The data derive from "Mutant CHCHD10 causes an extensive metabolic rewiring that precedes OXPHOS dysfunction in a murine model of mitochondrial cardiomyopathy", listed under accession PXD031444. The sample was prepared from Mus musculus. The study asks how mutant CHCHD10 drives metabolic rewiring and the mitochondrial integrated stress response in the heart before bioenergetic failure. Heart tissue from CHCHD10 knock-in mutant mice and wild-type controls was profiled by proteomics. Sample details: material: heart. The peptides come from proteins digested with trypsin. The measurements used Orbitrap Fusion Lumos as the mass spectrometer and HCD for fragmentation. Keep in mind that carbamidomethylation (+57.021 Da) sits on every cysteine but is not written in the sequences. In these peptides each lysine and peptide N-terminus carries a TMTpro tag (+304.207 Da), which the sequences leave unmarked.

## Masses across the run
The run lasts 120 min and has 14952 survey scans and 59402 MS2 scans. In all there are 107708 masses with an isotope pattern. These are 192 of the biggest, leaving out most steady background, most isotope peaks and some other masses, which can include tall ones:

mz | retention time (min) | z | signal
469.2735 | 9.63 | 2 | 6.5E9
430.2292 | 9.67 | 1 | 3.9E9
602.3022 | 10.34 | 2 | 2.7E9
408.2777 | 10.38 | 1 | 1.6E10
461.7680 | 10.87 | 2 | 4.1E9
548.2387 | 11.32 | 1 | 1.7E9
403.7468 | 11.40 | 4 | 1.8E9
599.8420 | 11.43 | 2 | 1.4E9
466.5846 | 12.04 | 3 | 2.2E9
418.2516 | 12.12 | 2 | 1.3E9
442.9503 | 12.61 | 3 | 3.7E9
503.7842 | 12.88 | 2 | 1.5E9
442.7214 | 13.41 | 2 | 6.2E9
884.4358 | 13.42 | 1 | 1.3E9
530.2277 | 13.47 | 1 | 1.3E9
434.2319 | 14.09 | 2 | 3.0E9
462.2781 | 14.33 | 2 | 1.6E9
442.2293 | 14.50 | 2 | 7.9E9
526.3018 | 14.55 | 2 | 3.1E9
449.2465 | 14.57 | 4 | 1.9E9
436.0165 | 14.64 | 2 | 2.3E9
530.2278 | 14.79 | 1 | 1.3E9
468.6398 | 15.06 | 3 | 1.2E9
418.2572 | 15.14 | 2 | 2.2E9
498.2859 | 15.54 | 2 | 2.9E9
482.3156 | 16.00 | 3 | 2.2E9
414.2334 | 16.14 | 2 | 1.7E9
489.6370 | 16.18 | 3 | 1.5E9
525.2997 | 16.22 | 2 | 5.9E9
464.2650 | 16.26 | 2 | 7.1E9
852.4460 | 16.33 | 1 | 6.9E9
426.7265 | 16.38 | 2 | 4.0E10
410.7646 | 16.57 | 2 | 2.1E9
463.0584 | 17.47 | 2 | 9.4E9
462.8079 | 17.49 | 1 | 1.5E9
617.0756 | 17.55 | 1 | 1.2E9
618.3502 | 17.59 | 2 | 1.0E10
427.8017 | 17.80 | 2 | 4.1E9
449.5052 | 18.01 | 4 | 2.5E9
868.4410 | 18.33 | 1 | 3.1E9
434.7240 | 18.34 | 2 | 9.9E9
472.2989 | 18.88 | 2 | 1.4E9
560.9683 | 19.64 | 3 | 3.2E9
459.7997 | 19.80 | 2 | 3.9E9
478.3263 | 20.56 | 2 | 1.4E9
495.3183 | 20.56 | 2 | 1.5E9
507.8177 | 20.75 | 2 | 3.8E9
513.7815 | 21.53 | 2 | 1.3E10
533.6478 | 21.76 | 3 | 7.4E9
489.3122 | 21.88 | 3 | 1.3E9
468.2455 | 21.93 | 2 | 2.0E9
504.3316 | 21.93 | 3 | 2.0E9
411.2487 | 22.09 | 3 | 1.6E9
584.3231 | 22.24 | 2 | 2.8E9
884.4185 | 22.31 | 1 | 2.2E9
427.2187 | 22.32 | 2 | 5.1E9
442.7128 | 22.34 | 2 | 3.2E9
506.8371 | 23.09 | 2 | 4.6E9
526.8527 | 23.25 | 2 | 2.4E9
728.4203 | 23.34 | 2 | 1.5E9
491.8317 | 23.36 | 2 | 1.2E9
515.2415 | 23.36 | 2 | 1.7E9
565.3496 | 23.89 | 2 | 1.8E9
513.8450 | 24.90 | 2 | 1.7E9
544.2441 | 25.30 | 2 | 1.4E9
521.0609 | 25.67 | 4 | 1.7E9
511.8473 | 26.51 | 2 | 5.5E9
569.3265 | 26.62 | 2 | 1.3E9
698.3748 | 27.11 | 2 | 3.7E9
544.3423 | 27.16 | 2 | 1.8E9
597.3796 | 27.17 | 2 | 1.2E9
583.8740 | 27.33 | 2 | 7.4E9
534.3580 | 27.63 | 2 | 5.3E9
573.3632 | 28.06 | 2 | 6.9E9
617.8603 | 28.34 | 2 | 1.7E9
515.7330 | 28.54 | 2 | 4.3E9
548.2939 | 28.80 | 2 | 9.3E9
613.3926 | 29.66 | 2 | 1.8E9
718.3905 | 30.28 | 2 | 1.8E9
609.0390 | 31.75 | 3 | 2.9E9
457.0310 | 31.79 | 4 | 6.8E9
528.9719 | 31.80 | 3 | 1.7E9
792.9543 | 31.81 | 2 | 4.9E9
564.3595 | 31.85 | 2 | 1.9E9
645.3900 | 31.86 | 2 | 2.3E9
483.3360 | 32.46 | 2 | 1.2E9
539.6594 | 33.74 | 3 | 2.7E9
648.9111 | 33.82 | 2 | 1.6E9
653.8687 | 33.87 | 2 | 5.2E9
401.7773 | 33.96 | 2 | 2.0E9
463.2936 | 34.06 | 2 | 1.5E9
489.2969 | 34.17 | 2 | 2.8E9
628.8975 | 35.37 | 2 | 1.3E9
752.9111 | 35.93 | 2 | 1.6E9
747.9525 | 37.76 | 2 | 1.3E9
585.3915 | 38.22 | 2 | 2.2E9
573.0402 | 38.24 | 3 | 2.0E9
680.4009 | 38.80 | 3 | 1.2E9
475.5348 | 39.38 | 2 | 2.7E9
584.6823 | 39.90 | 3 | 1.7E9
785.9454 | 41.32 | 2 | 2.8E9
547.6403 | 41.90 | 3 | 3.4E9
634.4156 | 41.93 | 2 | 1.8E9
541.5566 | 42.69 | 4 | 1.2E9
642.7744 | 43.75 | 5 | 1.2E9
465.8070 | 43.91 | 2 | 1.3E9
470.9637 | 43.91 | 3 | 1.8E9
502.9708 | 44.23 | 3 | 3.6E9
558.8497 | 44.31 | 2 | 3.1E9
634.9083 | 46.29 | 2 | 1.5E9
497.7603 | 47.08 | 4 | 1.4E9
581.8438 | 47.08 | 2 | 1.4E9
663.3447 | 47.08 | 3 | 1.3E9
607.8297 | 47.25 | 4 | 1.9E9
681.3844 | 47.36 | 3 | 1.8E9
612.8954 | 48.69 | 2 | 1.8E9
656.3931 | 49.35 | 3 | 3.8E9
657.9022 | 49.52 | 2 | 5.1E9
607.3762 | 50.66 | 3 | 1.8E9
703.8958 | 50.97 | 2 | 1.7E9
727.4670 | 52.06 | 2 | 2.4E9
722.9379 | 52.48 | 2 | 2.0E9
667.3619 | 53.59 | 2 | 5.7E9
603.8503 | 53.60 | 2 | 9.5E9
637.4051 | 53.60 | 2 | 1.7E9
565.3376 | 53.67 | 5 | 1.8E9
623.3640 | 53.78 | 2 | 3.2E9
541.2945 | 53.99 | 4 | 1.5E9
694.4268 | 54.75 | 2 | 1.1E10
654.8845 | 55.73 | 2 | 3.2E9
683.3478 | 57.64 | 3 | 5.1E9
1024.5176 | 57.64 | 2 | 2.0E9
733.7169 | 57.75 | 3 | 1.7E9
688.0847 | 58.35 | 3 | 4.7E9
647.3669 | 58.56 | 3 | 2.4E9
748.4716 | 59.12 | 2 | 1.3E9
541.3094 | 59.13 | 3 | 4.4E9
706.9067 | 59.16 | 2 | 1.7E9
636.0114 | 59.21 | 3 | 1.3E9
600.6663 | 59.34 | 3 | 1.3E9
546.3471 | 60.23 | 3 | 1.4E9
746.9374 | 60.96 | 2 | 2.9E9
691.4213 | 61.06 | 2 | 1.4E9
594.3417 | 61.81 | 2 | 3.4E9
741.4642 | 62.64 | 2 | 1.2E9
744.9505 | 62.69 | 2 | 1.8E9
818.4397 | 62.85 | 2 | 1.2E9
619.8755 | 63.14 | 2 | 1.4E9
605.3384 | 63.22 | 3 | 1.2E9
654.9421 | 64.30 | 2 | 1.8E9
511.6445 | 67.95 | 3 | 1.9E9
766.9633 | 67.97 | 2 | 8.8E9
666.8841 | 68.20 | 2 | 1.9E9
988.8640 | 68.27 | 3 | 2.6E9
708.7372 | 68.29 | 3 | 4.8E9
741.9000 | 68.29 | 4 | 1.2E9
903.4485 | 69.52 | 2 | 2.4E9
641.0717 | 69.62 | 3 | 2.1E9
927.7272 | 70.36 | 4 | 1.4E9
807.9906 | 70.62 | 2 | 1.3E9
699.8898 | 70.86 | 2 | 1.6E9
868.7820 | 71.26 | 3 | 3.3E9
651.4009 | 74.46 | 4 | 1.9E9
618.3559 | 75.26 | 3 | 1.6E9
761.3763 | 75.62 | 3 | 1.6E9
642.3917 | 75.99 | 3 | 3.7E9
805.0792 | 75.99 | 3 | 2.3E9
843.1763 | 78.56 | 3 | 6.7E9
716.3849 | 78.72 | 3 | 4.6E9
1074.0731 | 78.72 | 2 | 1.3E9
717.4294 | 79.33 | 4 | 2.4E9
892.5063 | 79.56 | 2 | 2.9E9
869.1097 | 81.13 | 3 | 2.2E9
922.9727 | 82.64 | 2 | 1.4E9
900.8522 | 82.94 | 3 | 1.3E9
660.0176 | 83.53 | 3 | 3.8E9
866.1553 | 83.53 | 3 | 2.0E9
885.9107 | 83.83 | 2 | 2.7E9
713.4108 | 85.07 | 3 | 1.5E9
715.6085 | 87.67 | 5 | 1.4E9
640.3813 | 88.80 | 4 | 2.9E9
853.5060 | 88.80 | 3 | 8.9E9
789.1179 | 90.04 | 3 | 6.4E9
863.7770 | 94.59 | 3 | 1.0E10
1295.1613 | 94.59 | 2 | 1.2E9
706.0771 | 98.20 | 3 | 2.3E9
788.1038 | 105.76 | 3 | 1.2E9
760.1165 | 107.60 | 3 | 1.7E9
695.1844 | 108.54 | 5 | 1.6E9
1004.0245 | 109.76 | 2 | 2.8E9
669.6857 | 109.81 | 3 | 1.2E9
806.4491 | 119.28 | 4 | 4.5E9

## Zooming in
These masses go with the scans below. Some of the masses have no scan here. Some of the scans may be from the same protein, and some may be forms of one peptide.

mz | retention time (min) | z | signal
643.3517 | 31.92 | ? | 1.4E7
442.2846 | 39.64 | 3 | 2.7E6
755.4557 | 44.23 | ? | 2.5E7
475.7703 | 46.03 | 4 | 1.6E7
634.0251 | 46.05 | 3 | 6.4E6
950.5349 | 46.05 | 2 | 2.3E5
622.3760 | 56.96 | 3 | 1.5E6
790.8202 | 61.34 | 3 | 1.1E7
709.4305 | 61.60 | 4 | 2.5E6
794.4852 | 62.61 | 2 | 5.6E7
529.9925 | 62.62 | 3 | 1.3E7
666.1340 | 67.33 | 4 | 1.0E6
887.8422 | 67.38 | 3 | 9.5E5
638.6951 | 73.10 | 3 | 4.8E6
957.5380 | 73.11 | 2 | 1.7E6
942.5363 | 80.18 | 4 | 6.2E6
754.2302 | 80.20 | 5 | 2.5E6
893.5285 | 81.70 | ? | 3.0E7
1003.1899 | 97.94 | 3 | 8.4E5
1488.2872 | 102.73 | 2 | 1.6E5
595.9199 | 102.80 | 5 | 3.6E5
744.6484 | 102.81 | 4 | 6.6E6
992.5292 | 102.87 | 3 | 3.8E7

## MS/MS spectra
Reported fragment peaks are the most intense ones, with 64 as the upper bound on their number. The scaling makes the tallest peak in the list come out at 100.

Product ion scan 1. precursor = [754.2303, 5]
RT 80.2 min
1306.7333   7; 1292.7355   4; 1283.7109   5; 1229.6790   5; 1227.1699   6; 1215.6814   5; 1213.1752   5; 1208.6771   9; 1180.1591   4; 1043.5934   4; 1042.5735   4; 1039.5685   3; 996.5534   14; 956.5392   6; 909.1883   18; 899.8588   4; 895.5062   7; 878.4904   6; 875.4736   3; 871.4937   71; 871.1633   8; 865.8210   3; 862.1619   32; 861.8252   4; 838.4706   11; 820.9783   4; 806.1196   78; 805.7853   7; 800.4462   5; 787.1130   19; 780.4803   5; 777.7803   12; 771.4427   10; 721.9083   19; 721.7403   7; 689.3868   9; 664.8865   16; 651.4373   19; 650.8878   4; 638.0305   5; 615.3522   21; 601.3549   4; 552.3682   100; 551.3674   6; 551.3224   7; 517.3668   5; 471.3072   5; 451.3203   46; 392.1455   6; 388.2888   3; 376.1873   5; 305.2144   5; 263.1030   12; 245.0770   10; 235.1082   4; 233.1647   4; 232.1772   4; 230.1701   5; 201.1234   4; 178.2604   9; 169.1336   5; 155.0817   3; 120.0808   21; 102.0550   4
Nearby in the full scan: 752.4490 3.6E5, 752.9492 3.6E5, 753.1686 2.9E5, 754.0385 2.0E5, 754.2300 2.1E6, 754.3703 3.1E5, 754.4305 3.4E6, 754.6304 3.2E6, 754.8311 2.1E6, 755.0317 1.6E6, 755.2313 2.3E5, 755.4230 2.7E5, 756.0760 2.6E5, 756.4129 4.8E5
Interpretation: KGFCQVNVVDRPGPPVGPVIFDEVTK [99%]
What each peak is:
- imm. E, 102.06
- imm. F, 120.08
- int(PG), 155.08
- int(VT), 201.12
- int(FD-CO), 235.11
- int(DE), 245.08
- int(FD), 263.10
- intact tag, 305.21
- int(IFD), 376.19
- int(FDE), 392.15
- y1+, 451.32
- b3++, 471.31
- b4++, 551.32
- y2+, 552.37
- b5++, 615.35
- b11+++, 638.03
- y3+, 651.44
- b6++, 664.89
- b13+++, 689.39
- b14+++, 721.74
- b7++, 721.91
- b8++, 771.44
- y4+, 780.48
- b16+++, 787.11
- b17+++, 806.12
- b9++, 820.98
- b18+++, 838.47
- b19+++, 871.49
- b10++, 878.49
- y5+, 895.51
- b20+++, 909.19
- b11++, 956.54
- b22+++, 996.55
- b23+++, 1039.57
- y6+, 1042.57
- b16++, 1180.16
- b17++, 1208.68
- b19++, 1306.73

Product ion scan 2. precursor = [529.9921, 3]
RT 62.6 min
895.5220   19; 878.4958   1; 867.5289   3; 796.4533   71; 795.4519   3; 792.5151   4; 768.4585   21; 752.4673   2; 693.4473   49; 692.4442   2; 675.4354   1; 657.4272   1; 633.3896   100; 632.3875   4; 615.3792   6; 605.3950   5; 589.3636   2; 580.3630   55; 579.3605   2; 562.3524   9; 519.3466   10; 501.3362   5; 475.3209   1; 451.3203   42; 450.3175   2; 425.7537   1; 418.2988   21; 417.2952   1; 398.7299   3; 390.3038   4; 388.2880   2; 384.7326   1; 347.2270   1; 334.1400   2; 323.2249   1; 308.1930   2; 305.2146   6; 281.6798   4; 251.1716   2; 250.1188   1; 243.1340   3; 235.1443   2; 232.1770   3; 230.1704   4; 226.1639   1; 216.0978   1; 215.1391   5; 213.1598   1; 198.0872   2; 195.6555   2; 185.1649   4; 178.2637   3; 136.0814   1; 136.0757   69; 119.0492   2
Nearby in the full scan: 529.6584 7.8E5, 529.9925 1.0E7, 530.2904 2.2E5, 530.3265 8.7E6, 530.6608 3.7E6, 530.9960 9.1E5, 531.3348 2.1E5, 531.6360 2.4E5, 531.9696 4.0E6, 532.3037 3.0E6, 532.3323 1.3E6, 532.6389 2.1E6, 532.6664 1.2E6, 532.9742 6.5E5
Interpretation: ITNYVIEK [50%]; ITNYVLEK [50%]
The sequence fits with Ile and with Leu.
What each peak is, assuming the first:
- imm. Y, 136.08
- int(VI-CO), 185.16
- int(TN-H2O), 198.09
- int(VI), 213.16
- int(IE-CO), 215.14
- int(TN), 216.10
- y1++, 226.16
- int(IE), 243.13
- y2-H2O++, 281.68
- intact tag, 305.21
- y3++, 347.23
- a1+, 390.30
- b1+, 418.30
- y1+, 451.32
- b2-H2O+, 501.34
- b2+, 519.35
- y2-H2O+, 562.35
- y2+, 580.36
- a3+, 605.40
- b3-H2O+, 615.38
- b3+, 633.39
- y3-H2O+, 675.44
- y3+, 693.45
- a4+, 768.46
- y4+, 792.52
- b4+, 796.45
- a5+, 867.53
- b5-NH3+, 878.50
- b5+, 895.52

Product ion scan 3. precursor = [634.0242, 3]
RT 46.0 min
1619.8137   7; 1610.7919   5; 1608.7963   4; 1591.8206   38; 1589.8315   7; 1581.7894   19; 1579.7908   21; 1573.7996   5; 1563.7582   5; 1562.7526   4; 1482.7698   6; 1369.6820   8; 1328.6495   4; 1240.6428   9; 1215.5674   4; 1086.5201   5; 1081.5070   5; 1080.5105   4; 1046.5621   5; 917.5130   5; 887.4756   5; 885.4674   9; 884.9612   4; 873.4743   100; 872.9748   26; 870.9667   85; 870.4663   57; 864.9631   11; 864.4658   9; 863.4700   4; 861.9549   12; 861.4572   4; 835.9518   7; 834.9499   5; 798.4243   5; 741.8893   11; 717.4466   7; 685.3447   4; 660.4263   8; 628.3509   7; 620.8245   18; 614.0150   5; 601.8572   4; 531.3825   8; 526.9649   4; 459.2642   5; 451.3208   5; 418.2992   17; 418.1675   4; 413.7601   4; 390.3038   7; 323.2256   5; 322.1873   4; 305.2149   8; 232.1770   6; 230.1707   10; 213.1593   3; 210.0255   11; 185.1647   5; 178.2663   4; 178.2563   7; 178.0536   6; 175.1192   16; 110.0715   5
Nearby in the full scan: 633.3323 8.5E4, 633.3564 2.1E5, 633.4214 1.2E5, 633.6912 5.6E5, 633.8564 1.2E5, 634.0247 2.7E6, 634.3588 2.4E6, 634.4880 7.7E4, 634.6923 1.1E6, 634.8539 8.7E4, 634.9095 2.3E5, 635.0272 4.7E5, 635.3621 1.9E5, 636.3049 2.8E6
Interpretation: LLEGKDYIFR with a potassium ion in place of a proton (+37.956 Da) (unlocalised) [90%]
What each peak is:
- y1+, 175.12
- intact tag, 305.21
- y2+, 322.19
- a1+, 390.30
- b1+, 418.30
- b2+, 531.38
- y7++, 620.82
- precursor-NH3+++, 628.35
- b3+, 660.43
- y8++, 685.34
- b4+, 717.45
- y9++, 741.89
- b9++, 863.47
- y7+, 1240.64
- y8+, 1369.68
- y9+, 1482.77

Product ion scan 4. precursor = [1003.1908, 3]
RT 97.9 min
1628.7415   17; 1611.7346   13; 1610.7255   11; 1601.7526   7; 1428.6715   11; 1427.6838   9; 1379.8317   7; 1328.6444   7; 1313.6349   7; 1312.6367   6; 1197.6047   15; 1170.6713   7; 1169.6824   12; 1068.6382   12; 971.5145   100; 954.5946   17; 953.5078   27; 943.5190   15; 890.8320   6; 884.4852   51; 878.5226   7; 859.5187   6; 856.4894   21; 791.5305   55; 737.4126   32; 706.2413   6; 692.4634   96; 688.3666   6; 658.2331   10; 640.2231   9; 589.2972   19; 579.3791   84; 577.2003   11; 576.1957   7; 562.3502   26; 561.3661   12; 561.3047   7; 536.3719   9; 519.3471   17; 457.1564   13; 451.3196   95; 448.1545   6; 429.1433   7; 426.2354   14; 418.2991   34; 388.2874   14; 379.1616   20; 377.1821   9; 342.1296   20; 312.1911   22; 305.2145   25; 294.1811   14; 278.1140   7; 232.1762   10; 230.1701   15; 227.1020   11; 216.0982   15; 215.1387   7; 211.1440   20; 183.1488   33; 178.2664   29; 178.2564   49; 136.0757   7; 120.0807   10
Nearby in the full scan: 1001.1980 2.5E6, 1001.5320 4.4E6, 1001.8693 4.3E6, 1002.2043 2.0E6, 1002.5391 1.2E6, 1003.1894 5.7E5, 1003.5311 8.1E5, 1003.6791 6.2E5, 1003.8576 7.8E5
Interpretation: LTW[+31.9898]FSPEDDGGSPITNYVIQK [90%]
What each peak is:
- imm. F, 120.08
- imm. Y, 136.08
- int(PI-CO), 183.15
- int(PI), 211.14
- int(IT), 215.14
- int(TN), 216.10
- int(PE), 227.10
- int(NY), 278.11
- int(PIT-H2O), 294.18
- intact tag, 305.21
- int(PIT), 312.19
- int(PED), 342.13
- int(NYV), 377.18
- int(TNY), 379.16
- b1+, 418.30
- int(PITN), 426.24
- y1+, 451.32
- int(PEDD), 457.16
- b2+, 519.35
- y2-H2O+, 561.37
- y2-NH3+, 562.35
- y2+, 579.38
- int(PITNY), 589.30
- int(PITNYV), 688.37
- y3+, 692.46
- b3+, 737.41
- y4+, 791.53
- a4+, 856.49
- b4+, 884.49
- a5+, 943.52
- b5-H2O+, 953.51
- y5+, 954.59
- b5+, 971.51
- y6+, 1068.64
- y7+, 1169.68
- b7+, 1197.60
- b8+, 1312.64
- b8+ 13C, 1313.63
- y9+, 1379.83
- b12-H2O+, 1610.73
- b12-H2O+ 13C, 1611.73
- b12+, 1628.74

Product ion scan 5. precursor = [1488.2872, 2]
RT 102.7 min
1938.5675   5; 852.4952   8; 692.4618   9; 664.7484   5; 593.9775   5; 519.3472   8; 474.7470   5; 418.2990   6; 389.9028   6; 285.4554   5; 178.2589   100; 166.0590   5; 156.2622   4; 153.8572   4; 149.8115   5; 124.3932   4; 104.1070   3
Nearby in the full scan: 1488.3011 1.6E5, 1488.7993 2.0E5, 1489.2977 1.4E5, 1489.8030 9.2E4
Compared with scan 4, this peptide measures about 31.99 Da lighter. The peaks in common include scan 4's b1+, b2+ and y3+. Moved by the same mass: that scan's b4+ to 852.50.
Interpretation: LTWFSPEDDGGSPITNYVIQK [60%]
What each peak is:
- b1+, 418.30
- b2+, 519.35
- y3+, 692.46
- b4+, 852.50

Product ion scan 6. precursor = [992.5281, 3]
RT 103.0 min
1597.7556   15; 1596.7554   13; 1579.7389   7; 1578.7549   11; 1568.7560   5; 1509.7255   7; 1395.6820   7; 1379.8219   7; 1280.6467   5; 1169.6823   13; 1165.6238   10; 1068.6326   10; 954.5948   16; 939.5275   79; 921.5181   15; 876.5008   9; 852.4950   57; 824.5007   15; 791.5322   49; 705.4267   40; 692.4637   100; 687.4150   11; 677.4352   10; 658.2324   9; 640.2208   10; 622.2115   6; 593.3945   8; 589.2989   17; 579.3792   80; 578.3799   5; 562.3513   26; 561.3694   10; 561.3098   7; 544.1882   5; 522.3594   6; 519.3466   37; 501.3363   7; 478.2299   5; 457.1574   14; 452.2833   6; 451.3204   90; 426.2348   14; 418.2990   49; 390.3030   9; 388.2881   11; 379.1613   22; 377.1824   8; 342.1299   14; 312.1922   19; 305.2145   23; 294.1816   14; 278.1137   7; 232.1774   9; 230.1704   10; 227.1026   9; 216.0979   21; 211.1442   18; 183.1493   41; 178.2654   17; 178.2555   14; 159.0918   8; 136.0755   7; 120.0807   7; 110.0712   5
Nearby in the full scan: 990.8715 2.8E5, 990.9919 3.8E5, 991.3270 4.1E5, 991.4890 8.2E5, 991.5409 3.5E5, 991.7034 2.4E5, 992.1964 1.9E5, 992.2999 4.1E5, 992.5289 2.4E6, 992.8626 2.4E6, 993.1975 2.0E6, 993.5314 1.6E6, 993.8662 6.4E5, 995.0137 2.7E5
Relative to scan 4, this peptide measures about 31.99 Da lighter. Shared peaks include that scan's y1+, y2+, y3+, y4+, y5+, y6+, y7+ and y9+. Shifted by that mass: scan 4's b3+ to 705.43, b4+ to 852.50, b5+ to 939.53, b7+ to 1165.62, b8+ to 1280.65.
Interpretation: LTWFSPEDDGGSPITNYVIQK [99%]
What each peak is:
- imm. F, 120.08
- imm. Y, 136.08
- imm. W, 159.09
- int(PI-CO), 183.15
- int(PI), 211.14
- int(TN), 216.10
- int(PE), 227.10
- int(NY), 278.11
- int(PIT-H2O), 294.18
- intact tag, 305.21
- int(PIT), 312.19
- int(PED), 342.13
- int(NYV), 377.18
- int(TNY), 379.16
- a1+, 390.30
- b1+, 418.30
- int(PITN), 426.23
- y1+, 451.32
- int(PEDD), 457.16
- int(TNYV), 478.23
- b2-H2O+, 501.34
- b2+, 519.35
- y2-H2O+, 561.37
- y2-NH3+, 562.35
- y2+, 579.38
- int(PITNY), 589.30
- a3+, 677.44
- b3-H2O+, 687.42
- y3+, 692.46
- b3+, 705.43
- y4+, 791.53
- a4+, 824.50
- b4+, 852.50
- b5-H2O+, 921.52
- b5+, 939.53
- y5+, 954.59
- y6+, 1068.63
- b7+, 1165.62
- y7+, 1169.68
- b8+, 1280.65
- y9+, 1379.82
- b9+, 1395.68
- b11+, 1509.73
- a12+, 1568.76
- b12-H2O+, 1578.75
- b12+, 1596.76
- b12+ 13C, 1597.76

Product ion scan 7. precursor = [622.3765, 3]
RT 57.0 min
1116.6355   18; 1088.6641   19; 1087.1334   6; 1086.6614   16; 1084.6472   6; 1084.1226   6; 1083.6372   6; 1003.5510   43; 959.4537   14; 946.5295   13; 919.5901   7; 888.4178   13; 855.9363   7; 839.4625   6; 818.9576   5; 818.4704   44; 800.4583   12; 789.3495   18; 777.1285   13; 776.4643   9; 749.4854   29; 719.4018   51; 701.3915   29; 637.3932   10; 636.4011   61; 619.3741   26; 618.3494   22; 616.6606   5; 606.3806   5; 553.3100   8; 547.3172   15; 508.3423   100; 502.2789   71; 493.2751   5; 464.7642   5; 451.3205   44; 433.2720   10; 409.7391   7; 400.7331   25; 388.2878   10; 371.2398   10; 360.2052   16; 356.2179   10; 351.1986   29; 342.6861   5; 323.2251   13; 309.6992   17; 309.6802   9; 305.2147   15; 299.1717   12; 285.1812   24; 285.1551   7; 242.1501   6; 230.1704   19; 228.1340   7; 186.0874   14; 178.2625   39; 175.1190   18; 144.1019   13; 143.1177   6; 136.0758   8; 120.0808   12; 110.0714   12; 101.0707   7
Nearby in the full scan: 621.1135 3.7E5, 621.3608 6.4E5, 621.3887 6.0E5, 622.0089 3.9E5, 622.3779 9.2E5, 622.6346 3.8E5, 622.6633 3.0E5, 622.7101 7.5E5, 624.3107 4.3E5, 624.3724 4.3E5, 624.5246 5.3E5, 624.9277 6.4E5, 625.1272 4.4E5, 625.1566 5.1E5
Interpretation: QNATVQGLIQGK [99%]
What each peak is:
- imm. Q, 101.07
- int(NA), 186.09
- int(VQ), 228.13
- int(IQ), 242.15
- int(VQG), 285.16
- int(QGL), 299.17
- intact tag, 305.21
- b1+, 433.27
- y1+, 451.32
- y2+, 508.34
- b2+, 547.32
- b3+, 618.35
- y3-NH3+, 619.37
- y3+, 636.40
- b4-H2O+, 701.39
- b4+, 719.40
- y4+, 749.49
- b5-H2O+, 800.46
- b5+, 818.47
- y6+, 919.59
- b6+, 946.53
- b7+, 1003.55
- b8+, 1116.64

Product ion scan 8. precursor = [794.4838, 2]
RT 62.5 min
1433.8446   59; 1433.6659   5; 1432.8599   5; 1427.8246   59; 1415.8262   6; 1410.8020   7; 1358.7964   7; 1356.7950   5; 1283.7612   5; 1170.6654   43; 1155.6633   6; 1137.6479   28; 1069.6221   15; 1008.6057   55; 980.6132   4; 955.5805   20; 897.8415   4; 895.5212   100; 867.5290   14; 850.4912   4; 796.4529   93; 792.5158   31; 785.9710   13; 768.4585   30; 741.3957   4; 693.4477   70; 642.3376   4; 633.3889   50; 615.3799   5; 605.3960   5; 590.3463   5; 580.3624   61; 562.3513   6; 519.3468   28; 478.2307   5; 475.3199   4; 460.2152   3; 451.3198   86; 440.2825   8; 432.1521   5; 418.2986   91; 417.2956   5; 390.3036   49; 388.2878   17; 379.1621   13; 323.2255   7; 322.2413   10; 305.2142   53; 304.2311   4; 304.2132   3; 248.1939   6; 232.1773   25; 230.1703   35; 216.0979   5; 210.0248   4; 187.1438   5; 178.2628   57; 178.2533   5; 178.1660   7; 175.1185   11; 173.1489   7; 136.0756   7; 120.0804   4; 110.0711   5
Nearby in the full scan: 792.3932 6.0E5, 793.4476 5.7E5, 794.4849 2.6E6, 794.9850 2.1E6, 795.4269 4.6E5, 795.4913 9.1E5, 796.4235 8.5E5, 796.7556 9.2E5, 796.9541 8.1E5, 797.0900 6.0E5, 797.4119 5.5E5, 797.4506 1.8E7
Interpretation: ITNYVIEK [50%]; ITNYVLEK [50%]
The sequence fits with Ile and with Leu.
What each peak is, assuming the first:
- imm. Y, 136.08
- int(TN), 216.10
- intact tag, 305.21
- int(TNY), 379.16
- a1+, 390.30
- b1+, 418.30
- y1+, 451.32
- int(TNYV), 478.23
- b2+, 519.35
- y2-H2O+, 562.35
- y2+, 580.36
- a3+, 605.40
- b3-H2O+, 615.38
- b3+, 633.39
- y3+, 693.45
- a4+, 768.46
- precursor-NH3++, 785.97
- y4+, 792.52
- b4+, 796.45
- a5+, 867.53
- b5+, 895.52
- y5+, 955.58
- a6+, 980.61
- b6+, 1008.61
- y6+, 1069.62
- b7+, 1137.65
- y7+, 1170.67

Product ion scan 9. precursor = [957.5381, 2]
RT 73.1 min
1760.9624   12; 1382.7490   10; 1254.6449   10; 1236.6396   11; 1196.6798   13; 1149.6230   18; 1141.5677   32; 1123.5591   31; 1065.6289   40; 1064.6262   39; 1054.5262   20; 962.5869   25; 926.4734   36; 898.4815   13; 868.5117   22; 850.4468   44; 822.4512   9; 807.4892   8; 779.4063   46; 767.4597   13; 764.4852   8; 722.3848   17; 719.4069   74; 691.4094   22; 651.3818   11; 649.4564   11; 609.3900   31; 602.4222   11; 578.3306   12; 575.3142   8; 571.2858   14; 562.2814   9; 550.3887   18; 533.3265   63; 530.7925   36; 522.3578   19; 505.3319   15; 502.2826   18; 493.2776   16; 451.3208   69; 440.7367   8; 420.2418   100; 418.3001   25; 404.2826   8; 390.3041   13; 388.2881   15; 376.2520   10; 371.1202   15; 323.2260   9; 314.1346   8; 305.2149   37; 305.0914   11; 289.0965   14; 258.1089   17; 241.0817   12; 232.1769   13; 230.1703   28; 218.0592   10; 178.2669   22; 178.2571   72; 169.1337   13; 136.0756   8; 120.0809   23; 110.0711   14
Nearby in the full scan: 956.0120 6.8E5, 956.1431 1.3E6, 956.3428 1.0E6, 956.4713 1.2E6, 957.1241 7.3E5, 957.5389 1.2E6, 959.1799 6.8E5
Interpretation: DIWMPVTSASAK [99%]
What each peak is:
- intact tag, 305.21
- b1+, 420.24
- y1+, 451.32
- a2+, 505.33
- y2+, 522.36
- b2+, 533.33
- y3+, 609.39
- a3+, 691.41
- b3+, 719.41
- y5+, 767.46
- a4+, 822.45
- b4+, 850.45
- y6+, 868.51
- y8+, 1064.63
- y8+ 13C, 1065.63

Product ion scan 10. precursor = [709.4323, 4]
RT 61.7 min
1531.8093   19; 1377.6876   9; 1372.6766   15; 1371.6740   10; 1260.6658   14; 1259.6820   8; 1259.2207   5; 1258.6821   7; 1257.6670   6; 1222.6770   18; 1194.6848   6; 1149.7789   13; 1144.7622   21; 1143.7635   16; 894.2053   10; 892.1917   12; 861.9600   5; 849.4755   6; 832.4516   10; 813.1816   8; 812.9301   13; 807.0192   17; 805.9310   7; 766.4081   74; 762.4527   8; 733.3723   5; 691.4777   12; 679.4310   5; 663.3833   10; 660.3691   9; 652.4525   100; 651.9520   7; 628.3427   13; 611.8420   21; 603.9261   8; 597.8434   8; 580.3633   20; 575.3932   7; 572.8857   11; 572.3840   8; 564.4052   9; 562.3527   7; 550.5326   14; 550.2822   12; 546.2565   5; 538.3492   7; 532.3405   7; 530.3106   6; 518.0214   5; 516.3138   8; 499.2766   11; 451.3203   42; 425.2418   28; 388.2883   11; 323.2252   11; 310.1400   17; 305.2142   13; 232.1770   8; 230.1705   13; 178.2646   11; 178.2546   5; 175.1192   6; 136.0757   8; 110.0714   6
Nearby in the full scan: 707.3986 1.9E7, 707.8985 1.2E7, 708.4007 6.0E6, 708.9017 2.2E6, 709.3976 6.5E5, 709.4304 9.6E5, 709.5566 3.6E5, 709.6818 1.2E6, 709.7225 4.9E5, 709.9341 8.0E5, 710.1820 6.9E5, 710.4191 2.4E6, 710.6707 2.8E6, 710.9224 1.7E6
Interpretation: TTARDPIYPPDPPIKLK [99%]
What each peak is:
- imm. Y, 136.08
- intact tag, 305.21
- int(PPD), 310.14
- b5++, 425.24
- y1+, 451.32
- b7++, 530.31
- y9+++, 538.35
- y2+, 564.41
- y5++, 603.93
- b8++, 611.84
- y6++, 652.45
- b9++, 660.37
- b11++, 766.41
- b12-H2O++, 805.93
- y9++, 807.02
- b5-NH3+, 832.45
- b5+, 849.48
- a8+, 1194.68
- b8+, 1222.68
- b11+, 1531.81

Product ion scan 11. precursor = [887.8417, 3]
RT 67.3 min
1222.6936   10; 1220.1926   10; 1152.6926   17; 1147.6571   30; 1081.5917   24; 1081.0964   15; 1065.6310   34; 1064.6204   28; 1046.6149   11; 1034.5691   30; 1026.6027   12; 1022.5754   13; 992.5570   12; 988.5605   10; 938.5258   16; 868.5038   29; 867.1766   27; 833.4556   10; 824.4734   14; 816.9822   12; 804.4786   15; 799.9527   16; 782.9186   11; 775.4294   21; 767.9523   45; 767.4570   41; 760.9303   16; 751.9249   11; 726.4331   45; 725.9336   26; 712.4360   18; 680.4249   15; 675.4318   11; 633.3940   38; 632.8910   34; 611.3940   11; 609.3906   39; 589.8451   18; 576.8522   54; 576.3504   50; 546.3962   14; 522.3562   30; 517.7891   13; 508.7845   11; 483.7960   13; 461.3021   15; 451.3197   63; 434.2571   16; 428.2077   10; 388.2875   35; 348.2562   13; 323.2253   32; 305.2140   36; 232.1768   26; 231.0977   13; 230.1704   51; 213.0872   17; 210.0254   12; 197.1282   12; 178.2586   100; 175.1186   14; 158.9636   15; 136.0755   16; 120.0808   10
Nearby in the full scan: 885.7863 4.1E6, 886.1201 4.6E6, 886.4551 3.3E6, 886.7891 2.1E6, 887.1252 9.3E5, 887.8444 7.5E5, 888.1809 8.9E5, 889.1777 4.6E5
Relative to scan 9, this peptide measures about 747.44 Da heavier. Recurring here: scan 9's y1+, y2+, y3+, y5+, y6+ and y8+.
Interpretation: ELGKDIWM[+15.9949]PVTSASAK [99%]
What each peak is:
- intact tag, 305.21
- b1+, 434.26
- y1+, 451.32
- y2+, 522.36
- b5++, 576.35
- b5++ 13C, 576.85
- y3+, 609.39
- b6++, 632.89
- b6++ 13C, 633.39
- y4+, 680.42
- b7++, 725.93
- b7++ 13C, 726.43
- y5+, 767.46
- y6+, 868.50
- y8-H2O+, 1046.61
- y8+, 1064.62
- y8+ 13C, 1065.63
- y9-CH4SO+, 1147.66

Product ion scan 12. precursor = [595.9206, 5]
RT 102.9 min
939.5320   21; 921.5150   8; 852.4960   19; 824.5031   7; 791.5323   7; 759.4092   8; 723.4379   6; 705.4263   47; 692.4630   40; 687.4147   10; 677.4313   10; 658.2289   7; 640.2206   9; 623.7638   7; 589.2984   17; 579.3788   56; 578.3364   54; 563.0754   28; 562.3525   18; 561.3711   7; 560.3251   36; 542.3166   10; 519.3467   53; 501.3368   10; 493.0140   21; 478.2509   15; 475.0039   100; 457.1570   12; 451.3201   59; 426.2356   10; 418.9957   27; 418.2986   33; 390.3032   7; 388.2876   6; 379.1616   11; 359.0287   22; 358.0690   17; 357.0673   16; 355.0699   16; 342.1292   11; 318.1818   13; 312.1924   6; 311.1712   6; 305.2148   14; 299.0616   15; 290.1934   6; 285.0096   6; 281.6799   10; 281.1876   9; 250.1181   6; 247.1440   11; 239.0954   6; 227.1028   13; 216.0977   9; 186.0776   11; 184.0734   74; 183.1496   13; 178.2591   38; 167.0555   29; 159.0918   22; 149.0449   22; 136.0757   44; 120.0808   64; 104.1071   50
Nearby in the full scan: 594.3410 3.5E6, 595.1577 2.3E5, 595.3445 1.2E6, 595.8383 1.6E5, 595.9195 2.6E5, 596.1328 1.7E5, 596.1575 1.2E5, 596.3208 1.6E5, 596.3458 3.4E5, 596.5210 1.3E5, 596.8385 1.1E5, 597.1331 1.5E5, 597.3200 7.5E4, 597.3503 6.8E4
The same neutral mass as scan 6, at another charge and at about the same time. Shared peaks include that scan's b2+, b3+, b4+, b5+, y1+, y2+, y3+ and y4+.
Interpretation: LTWFSPEDDGGSPITNYVIQK [90%]
What each peak is:
- imm. F, 120.08
- imm. Y, 136.08
- imm. W, 159.09
- y2-NH3++, 281.68
- y2++, 290.19
- intact tag, 305.21
- int(PIT), 312.19
- int(PED), 342.13
- int(TNY), 379.16
- a1+, 390.30
- b1+, 418.30
- int(PITN), 426.24
- y1+, 451.32
- int(PEDD), 457.16
- b2-H2O+, 501.34
- b2+, 519.35
- y2-H2O+, 561.37
- y2-NH3+, 562.35
- y2+, 579.38
- int(PITNY), 589.30
- a3+, 677.43
- b3-H2O+, 687.41
- y3+, 692.46
- b3+, 705.43
- y4+, 791.53
- a4+, 824.50
- b4+, 852.50
- b5-H2O+, 921.52
- b5+, 939.53

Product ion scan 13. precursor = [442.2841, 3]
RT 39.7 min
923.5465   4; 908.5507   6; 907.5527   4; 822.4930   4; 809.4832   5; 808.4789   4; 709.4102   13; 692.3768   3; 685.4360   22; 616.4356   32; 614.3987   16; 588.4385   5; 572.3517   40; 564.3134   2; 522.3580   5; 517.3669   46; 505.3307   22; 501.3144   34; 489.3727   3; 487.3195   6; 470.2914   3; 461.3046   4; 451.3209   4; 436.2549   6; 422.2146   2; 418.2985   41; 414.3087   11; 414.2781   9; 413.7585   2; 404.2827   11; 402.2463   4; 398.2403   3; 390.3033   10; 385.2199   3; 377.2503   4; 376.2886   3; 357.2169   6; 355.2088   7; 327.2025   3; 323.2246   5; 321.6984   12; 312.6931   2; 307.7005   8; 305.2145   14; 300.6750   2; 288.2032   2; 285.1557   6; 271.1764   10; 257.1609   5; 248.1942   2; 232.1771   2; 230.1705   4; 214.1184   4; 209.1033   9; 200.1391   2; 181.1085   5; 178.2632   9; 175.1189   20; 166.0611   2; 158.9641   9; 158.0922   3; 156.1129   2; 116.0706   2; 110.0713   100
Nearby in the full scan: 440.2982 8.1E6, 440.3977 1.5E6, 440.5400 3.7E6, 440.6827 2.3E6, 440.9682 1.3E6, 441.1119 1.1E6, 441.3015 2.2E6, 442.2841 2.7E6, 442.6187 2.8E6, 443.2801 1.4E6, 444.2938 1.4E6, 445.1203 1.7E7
Interpretation: IVVHAGGVIR [99%]
What each peak is:
- imm. H, 110.07
- y1-NH3+, 158.09
- y1+, 175.12
- int(HA-CO), 181.11
- int(HA), 209.10
- int(GGV), 214.12
- y2-NH3+, 271.18
- int(AGGV), 285.16
- y2+, 288.20
- intact tag, 305.21
- int(GGVI), 327.20
- y7++, 355.21
- b4++, 377.25
- a1+, 390.30
- b1+, 418.30
- a2+, 489.37
- y5+, 501.31
- b2+, 517.37
- y6+, 572.35
- a3+, 588.44
- b3+, 616.44
- y7+, 709.41
- y8+, 808.48
- y9+, 907.55

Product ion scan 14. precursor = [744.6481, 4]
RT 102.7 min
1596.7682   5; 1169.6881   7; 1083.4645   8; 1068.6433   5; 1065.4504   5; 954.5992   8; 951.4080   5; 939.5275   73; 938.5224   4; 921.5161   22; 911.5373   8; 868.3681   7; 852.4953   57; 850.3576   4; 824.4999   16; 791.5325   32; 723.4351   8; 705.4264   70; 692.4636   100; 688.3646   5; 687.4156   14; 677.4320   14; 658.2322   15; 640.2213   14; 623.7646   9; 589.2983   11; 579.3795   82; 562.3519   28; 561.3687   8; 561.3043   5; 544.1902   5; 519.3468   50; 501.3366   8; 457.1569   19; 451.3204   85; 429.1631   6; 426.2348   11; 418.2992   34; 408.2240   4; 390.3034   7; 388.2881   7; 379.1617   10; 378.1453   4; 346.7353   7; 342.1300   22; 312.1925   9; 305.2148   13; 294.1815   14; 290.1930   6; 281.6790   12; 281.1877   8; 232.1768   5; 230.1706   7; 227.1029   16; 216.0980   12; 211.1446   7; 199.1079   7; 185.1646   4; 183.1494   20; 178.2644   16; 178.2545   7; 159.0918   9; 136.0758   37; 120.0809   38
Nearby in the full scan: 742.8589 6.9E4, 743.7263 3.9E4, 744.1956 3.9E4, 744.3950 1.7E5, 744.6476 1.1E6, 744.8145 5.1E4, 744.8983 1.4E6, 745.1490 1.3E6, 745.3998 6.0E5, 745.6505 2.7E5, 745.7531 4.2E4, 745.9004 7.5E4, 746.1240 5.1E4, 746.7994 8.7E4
The same neutral mass as scan 6, in a different charge state and at about the same time. The peaks in common include scan 6's b5+, y1+, y2+, y3+, y4+, y5+, y6+ and y7+.
Interpretation: LTWFSPEDDGGSPITNYVIQK [99%]
What each peak is:
- imm. F, 120.08
- imm. Y, 136.08
- imm. W, 159.09
- int(PI-CO), 183.15
- int(PE-CO), 199.11
- int(PI), 211.14
- int(TN), 216.10
- int(PE), 227.10
- y2-NH3++, 281.68
- y2++, 290.19
- int(PIT-H2O), 294.18
- intact tag, 305.21
- int(PIT), 312.19
- int(PED), 342.13
- y3++, 346.74
- int(TNY), 379.16
- a1+, 390.30
- b1+, 418.30
- int(PITN), 426.23
- int(SPED), 429.16
- y1+, 451.32
- int(PEDD), 457.16
- b2-H2O+, 501.34
- b2+, 519.35
- y2-H2O+, 561.37
- y2-NH3+, 562.35
- y2+, 579.38
- int(PITNY), 589.30
- a3+, 677.43
- b3-H2O+, 687.42
- int(PITNYV), 688.36
- y3+, 692.46
- b3+, 705.43
- y4+, 791.53
- a4+, 824.50
- b4+, 852.50
- a5+, 911.54
- b5-H2O+, 921.52
- b5+, 939.53
- y5+, 954.60
- y6+, 1068.64
- y7+, 1169.69

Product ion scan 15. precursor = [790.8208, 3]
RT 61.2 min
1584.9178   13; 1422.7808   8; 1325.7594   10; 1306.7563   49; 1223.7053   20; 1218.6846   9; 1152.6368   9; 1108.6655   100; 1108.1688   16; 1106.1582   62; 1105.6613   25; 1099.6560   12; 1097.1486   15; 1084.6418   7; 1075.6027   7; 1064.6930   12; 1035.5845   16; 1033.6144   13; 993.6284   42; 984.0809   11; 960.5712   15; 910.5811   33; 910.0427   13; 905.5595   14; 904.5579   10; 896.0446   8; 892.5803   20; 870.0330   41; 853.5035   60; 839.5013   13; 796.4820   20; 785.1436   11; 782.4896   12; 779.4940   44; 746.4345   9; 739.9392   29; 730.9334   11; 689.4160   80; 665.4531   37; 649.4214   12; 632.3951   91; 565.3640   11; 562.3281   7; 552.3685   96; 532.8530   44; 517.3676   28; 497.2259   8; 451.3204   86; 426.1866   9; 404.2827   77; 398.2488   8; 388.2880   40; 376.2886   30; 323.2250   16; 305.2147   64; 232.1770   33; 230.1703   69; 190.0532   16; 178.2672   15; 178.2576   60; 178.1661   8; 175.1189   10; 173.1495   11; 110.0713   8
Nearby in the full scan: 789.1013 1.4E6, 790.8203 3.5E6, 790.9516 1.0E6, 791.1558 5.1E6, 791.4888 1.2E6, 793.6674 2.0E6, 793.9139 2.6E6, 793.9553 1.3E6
Interpretation: VIDKPTDTLNITK [99%]
What each peak is:
- intact tag, 305.21
- a1+, 376.29
- b1+, 404.28
- y1+, 451.32
- b2+, 517.37
- b4++, 532.85
- y2+, 552.37
- b3+, 632.40
- y3+, 665.45
- b7++, 689.42
- b8-H2O++, 730.93
- b8++, 739.94
- int(DKPT), 746.43
- y4+, 779.49
- precursor-NH3+++, 785.14
- b9++, 796.48
- b10++, 853.50
- y10++, 870.03
- y5+, 892.58
- b11++, 910.04
- b12++, 960.57
- y12++, 984.08
- y6+, 993.63
- b4+, 1064.69
- y9+, 1306.76

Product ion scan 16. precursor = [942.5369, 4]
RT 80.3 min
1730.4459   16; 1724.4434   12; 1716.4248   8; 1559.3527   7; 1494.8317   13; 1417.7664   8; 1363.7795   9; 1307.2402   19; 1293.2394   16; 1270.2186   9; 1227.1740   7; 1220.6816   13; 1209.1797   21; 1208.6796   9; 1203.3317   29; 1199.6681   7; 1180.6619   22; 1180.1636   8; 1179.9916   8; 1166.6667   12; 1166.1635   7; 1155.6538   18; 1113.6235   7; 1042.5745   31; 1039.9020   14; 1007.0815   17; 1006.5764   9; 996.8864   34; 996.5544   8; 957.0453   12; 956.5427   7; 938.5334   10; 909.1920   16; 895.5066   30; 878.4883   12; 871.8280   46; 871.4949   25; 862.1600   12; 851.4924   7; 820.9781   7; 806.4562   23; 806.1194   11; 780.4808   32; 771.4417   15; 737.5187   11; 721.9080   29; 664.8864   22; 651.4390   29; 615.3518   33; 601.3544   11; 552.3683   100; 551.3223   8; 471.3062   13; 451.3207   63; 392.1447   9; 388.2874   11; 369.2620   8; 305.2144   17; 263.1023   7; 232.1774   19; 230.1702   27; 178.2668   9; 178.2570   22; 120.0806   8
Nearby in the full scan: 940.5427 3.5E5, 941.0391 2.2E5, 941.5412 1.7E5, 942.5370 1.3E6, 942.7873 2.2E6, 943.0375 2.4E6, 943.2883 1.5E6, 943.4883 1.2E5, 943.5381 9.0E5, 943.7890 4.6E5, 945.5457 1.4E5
The same neutral mass as scan 1, at another charge and at about the same time. Shared peaks include that scan's b20+++, b22+++, y1+, y2+, y3+, y4+, y5+ and y6+.
Interpretation: KGFCQVNVVDRPGPPVGPVIFDEVTK [99%]
What each peak is:
- imm. F, 120.08
- int(FD), 263.10
- intact tag, 305.21
- b1++, 369.26
- int(FDE), 392.14
- y1+, 451.32
- b3++, 471.31
- b4++, 551.32
- y2+, 552.37
- b5++, 615.35
- y3+, 651.44
- b6++, 664.89
- b7++, 721.91
- b1+, 737.52
- b8++, 771.44
- y4+, 780.48
- b17+++, 806.12
- b17+++ 13C, 806.46
- b9++, 820.98
- y13++, 851.49
- b19+++, 871.49
- b19+++ 13C, 871.83
- b10++, 878.49
- y5+, 895.51
- b20+++, 909.19
- b11++, 956.54
- b11++ 13C, 957.05
- b22+++, 996.55
- y16++, 1006.58
- y16++ 13C, 1007.08
- y6+, 1042.57
- y18++, 1113.62
- y7+, 1155.65
- b16++, 1180.16
- b17-H2O++, 1199.67
- b17++, 1208.68
- b17++ 13C, 1209.18

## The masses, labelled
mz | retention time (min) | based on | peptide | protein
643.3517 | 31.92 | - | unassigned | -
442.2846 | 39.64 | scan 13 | IVVHAGGVIR | Ttn
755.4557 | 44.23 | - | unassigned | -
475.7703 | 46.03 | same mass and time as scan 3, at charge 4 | LLEGKDYIFR and a potassium ion in place of a proton (+37.956 Da), position not fixed by the fragments | Ttn
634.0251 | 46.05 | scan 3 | LLEGKDYIFR with a potassium ion in place of a proton (+37.956 Da) (unlocalised) | Ttn
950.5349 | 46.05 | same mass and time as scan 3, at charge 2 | LLEGKDYIFR + a potassium ion in place of a proton (+37.956 Da) (site open) | Ttn
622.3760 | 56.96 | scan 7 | QNATVQGLIQGK | Ttn
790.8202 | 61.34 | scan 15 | VIDKPTDTLNITK | Ttn
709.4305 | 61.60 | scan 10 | TTARDPIYPPDPPIKLK | Ttn
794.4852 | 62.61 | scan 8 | ITNYVIEK (I or L uncertain) | Ttn
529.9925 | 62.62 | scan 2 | ITNYVIEK (I or L uncertain) | Ttn
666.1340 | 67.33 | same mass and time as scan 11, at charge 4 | ELGKDIWM[+15.9949]PVTSASAK | Ttn
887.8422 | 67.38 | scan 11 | ELGKDIWM[+15.9949]PVTSASAK | Ttn
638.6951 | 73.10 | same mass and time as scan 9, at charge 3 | DIWMPVTSASAK | Ttn
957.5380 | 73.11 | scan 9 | DIWMPVTSASAK | Ttn
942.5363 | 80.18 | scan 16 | KGFCQVNVVDRPGPPVGPVIFDEVTK | Ttn
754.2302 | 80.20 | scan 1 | KGFCQVNVVDRPGPPVGPVIFDEVTK | Ttn
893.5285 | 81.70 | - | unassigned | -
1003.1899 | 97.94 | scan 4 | LTW[+31.9898]FSPEDDGGSPITNYVIQK | Ttn
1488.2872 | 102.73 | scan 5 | LTWFSPEDDGGSPITNYVIQK (uncertain) | Ttn, if the peptide is right
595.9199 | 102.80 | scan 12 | LTWFSPEDDGGSPITNYVIQK | Ttn
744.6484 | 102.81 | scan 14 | LTWFSPEDDGGSPITNYVIQK | Ttn
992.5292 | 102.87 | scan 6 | LTWFSPEDDGGSPITNYVIQK | Ttn

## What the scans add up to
- Scans 1, 2, 3, 4, 6, 7, 8, 9, 10, 11, 12, 13, 14, 15 and 16: 10 peptides of Titin (Ttn, A2ASS6). These scans cover residues 17227-17239, 17792-17808, 18038-18045, 18323-18332, 18424-18444, 18462-18473, 18690-18715, 18742-18757 and 18765-18774 of its 35213 residues. Scan 5 may belong here too.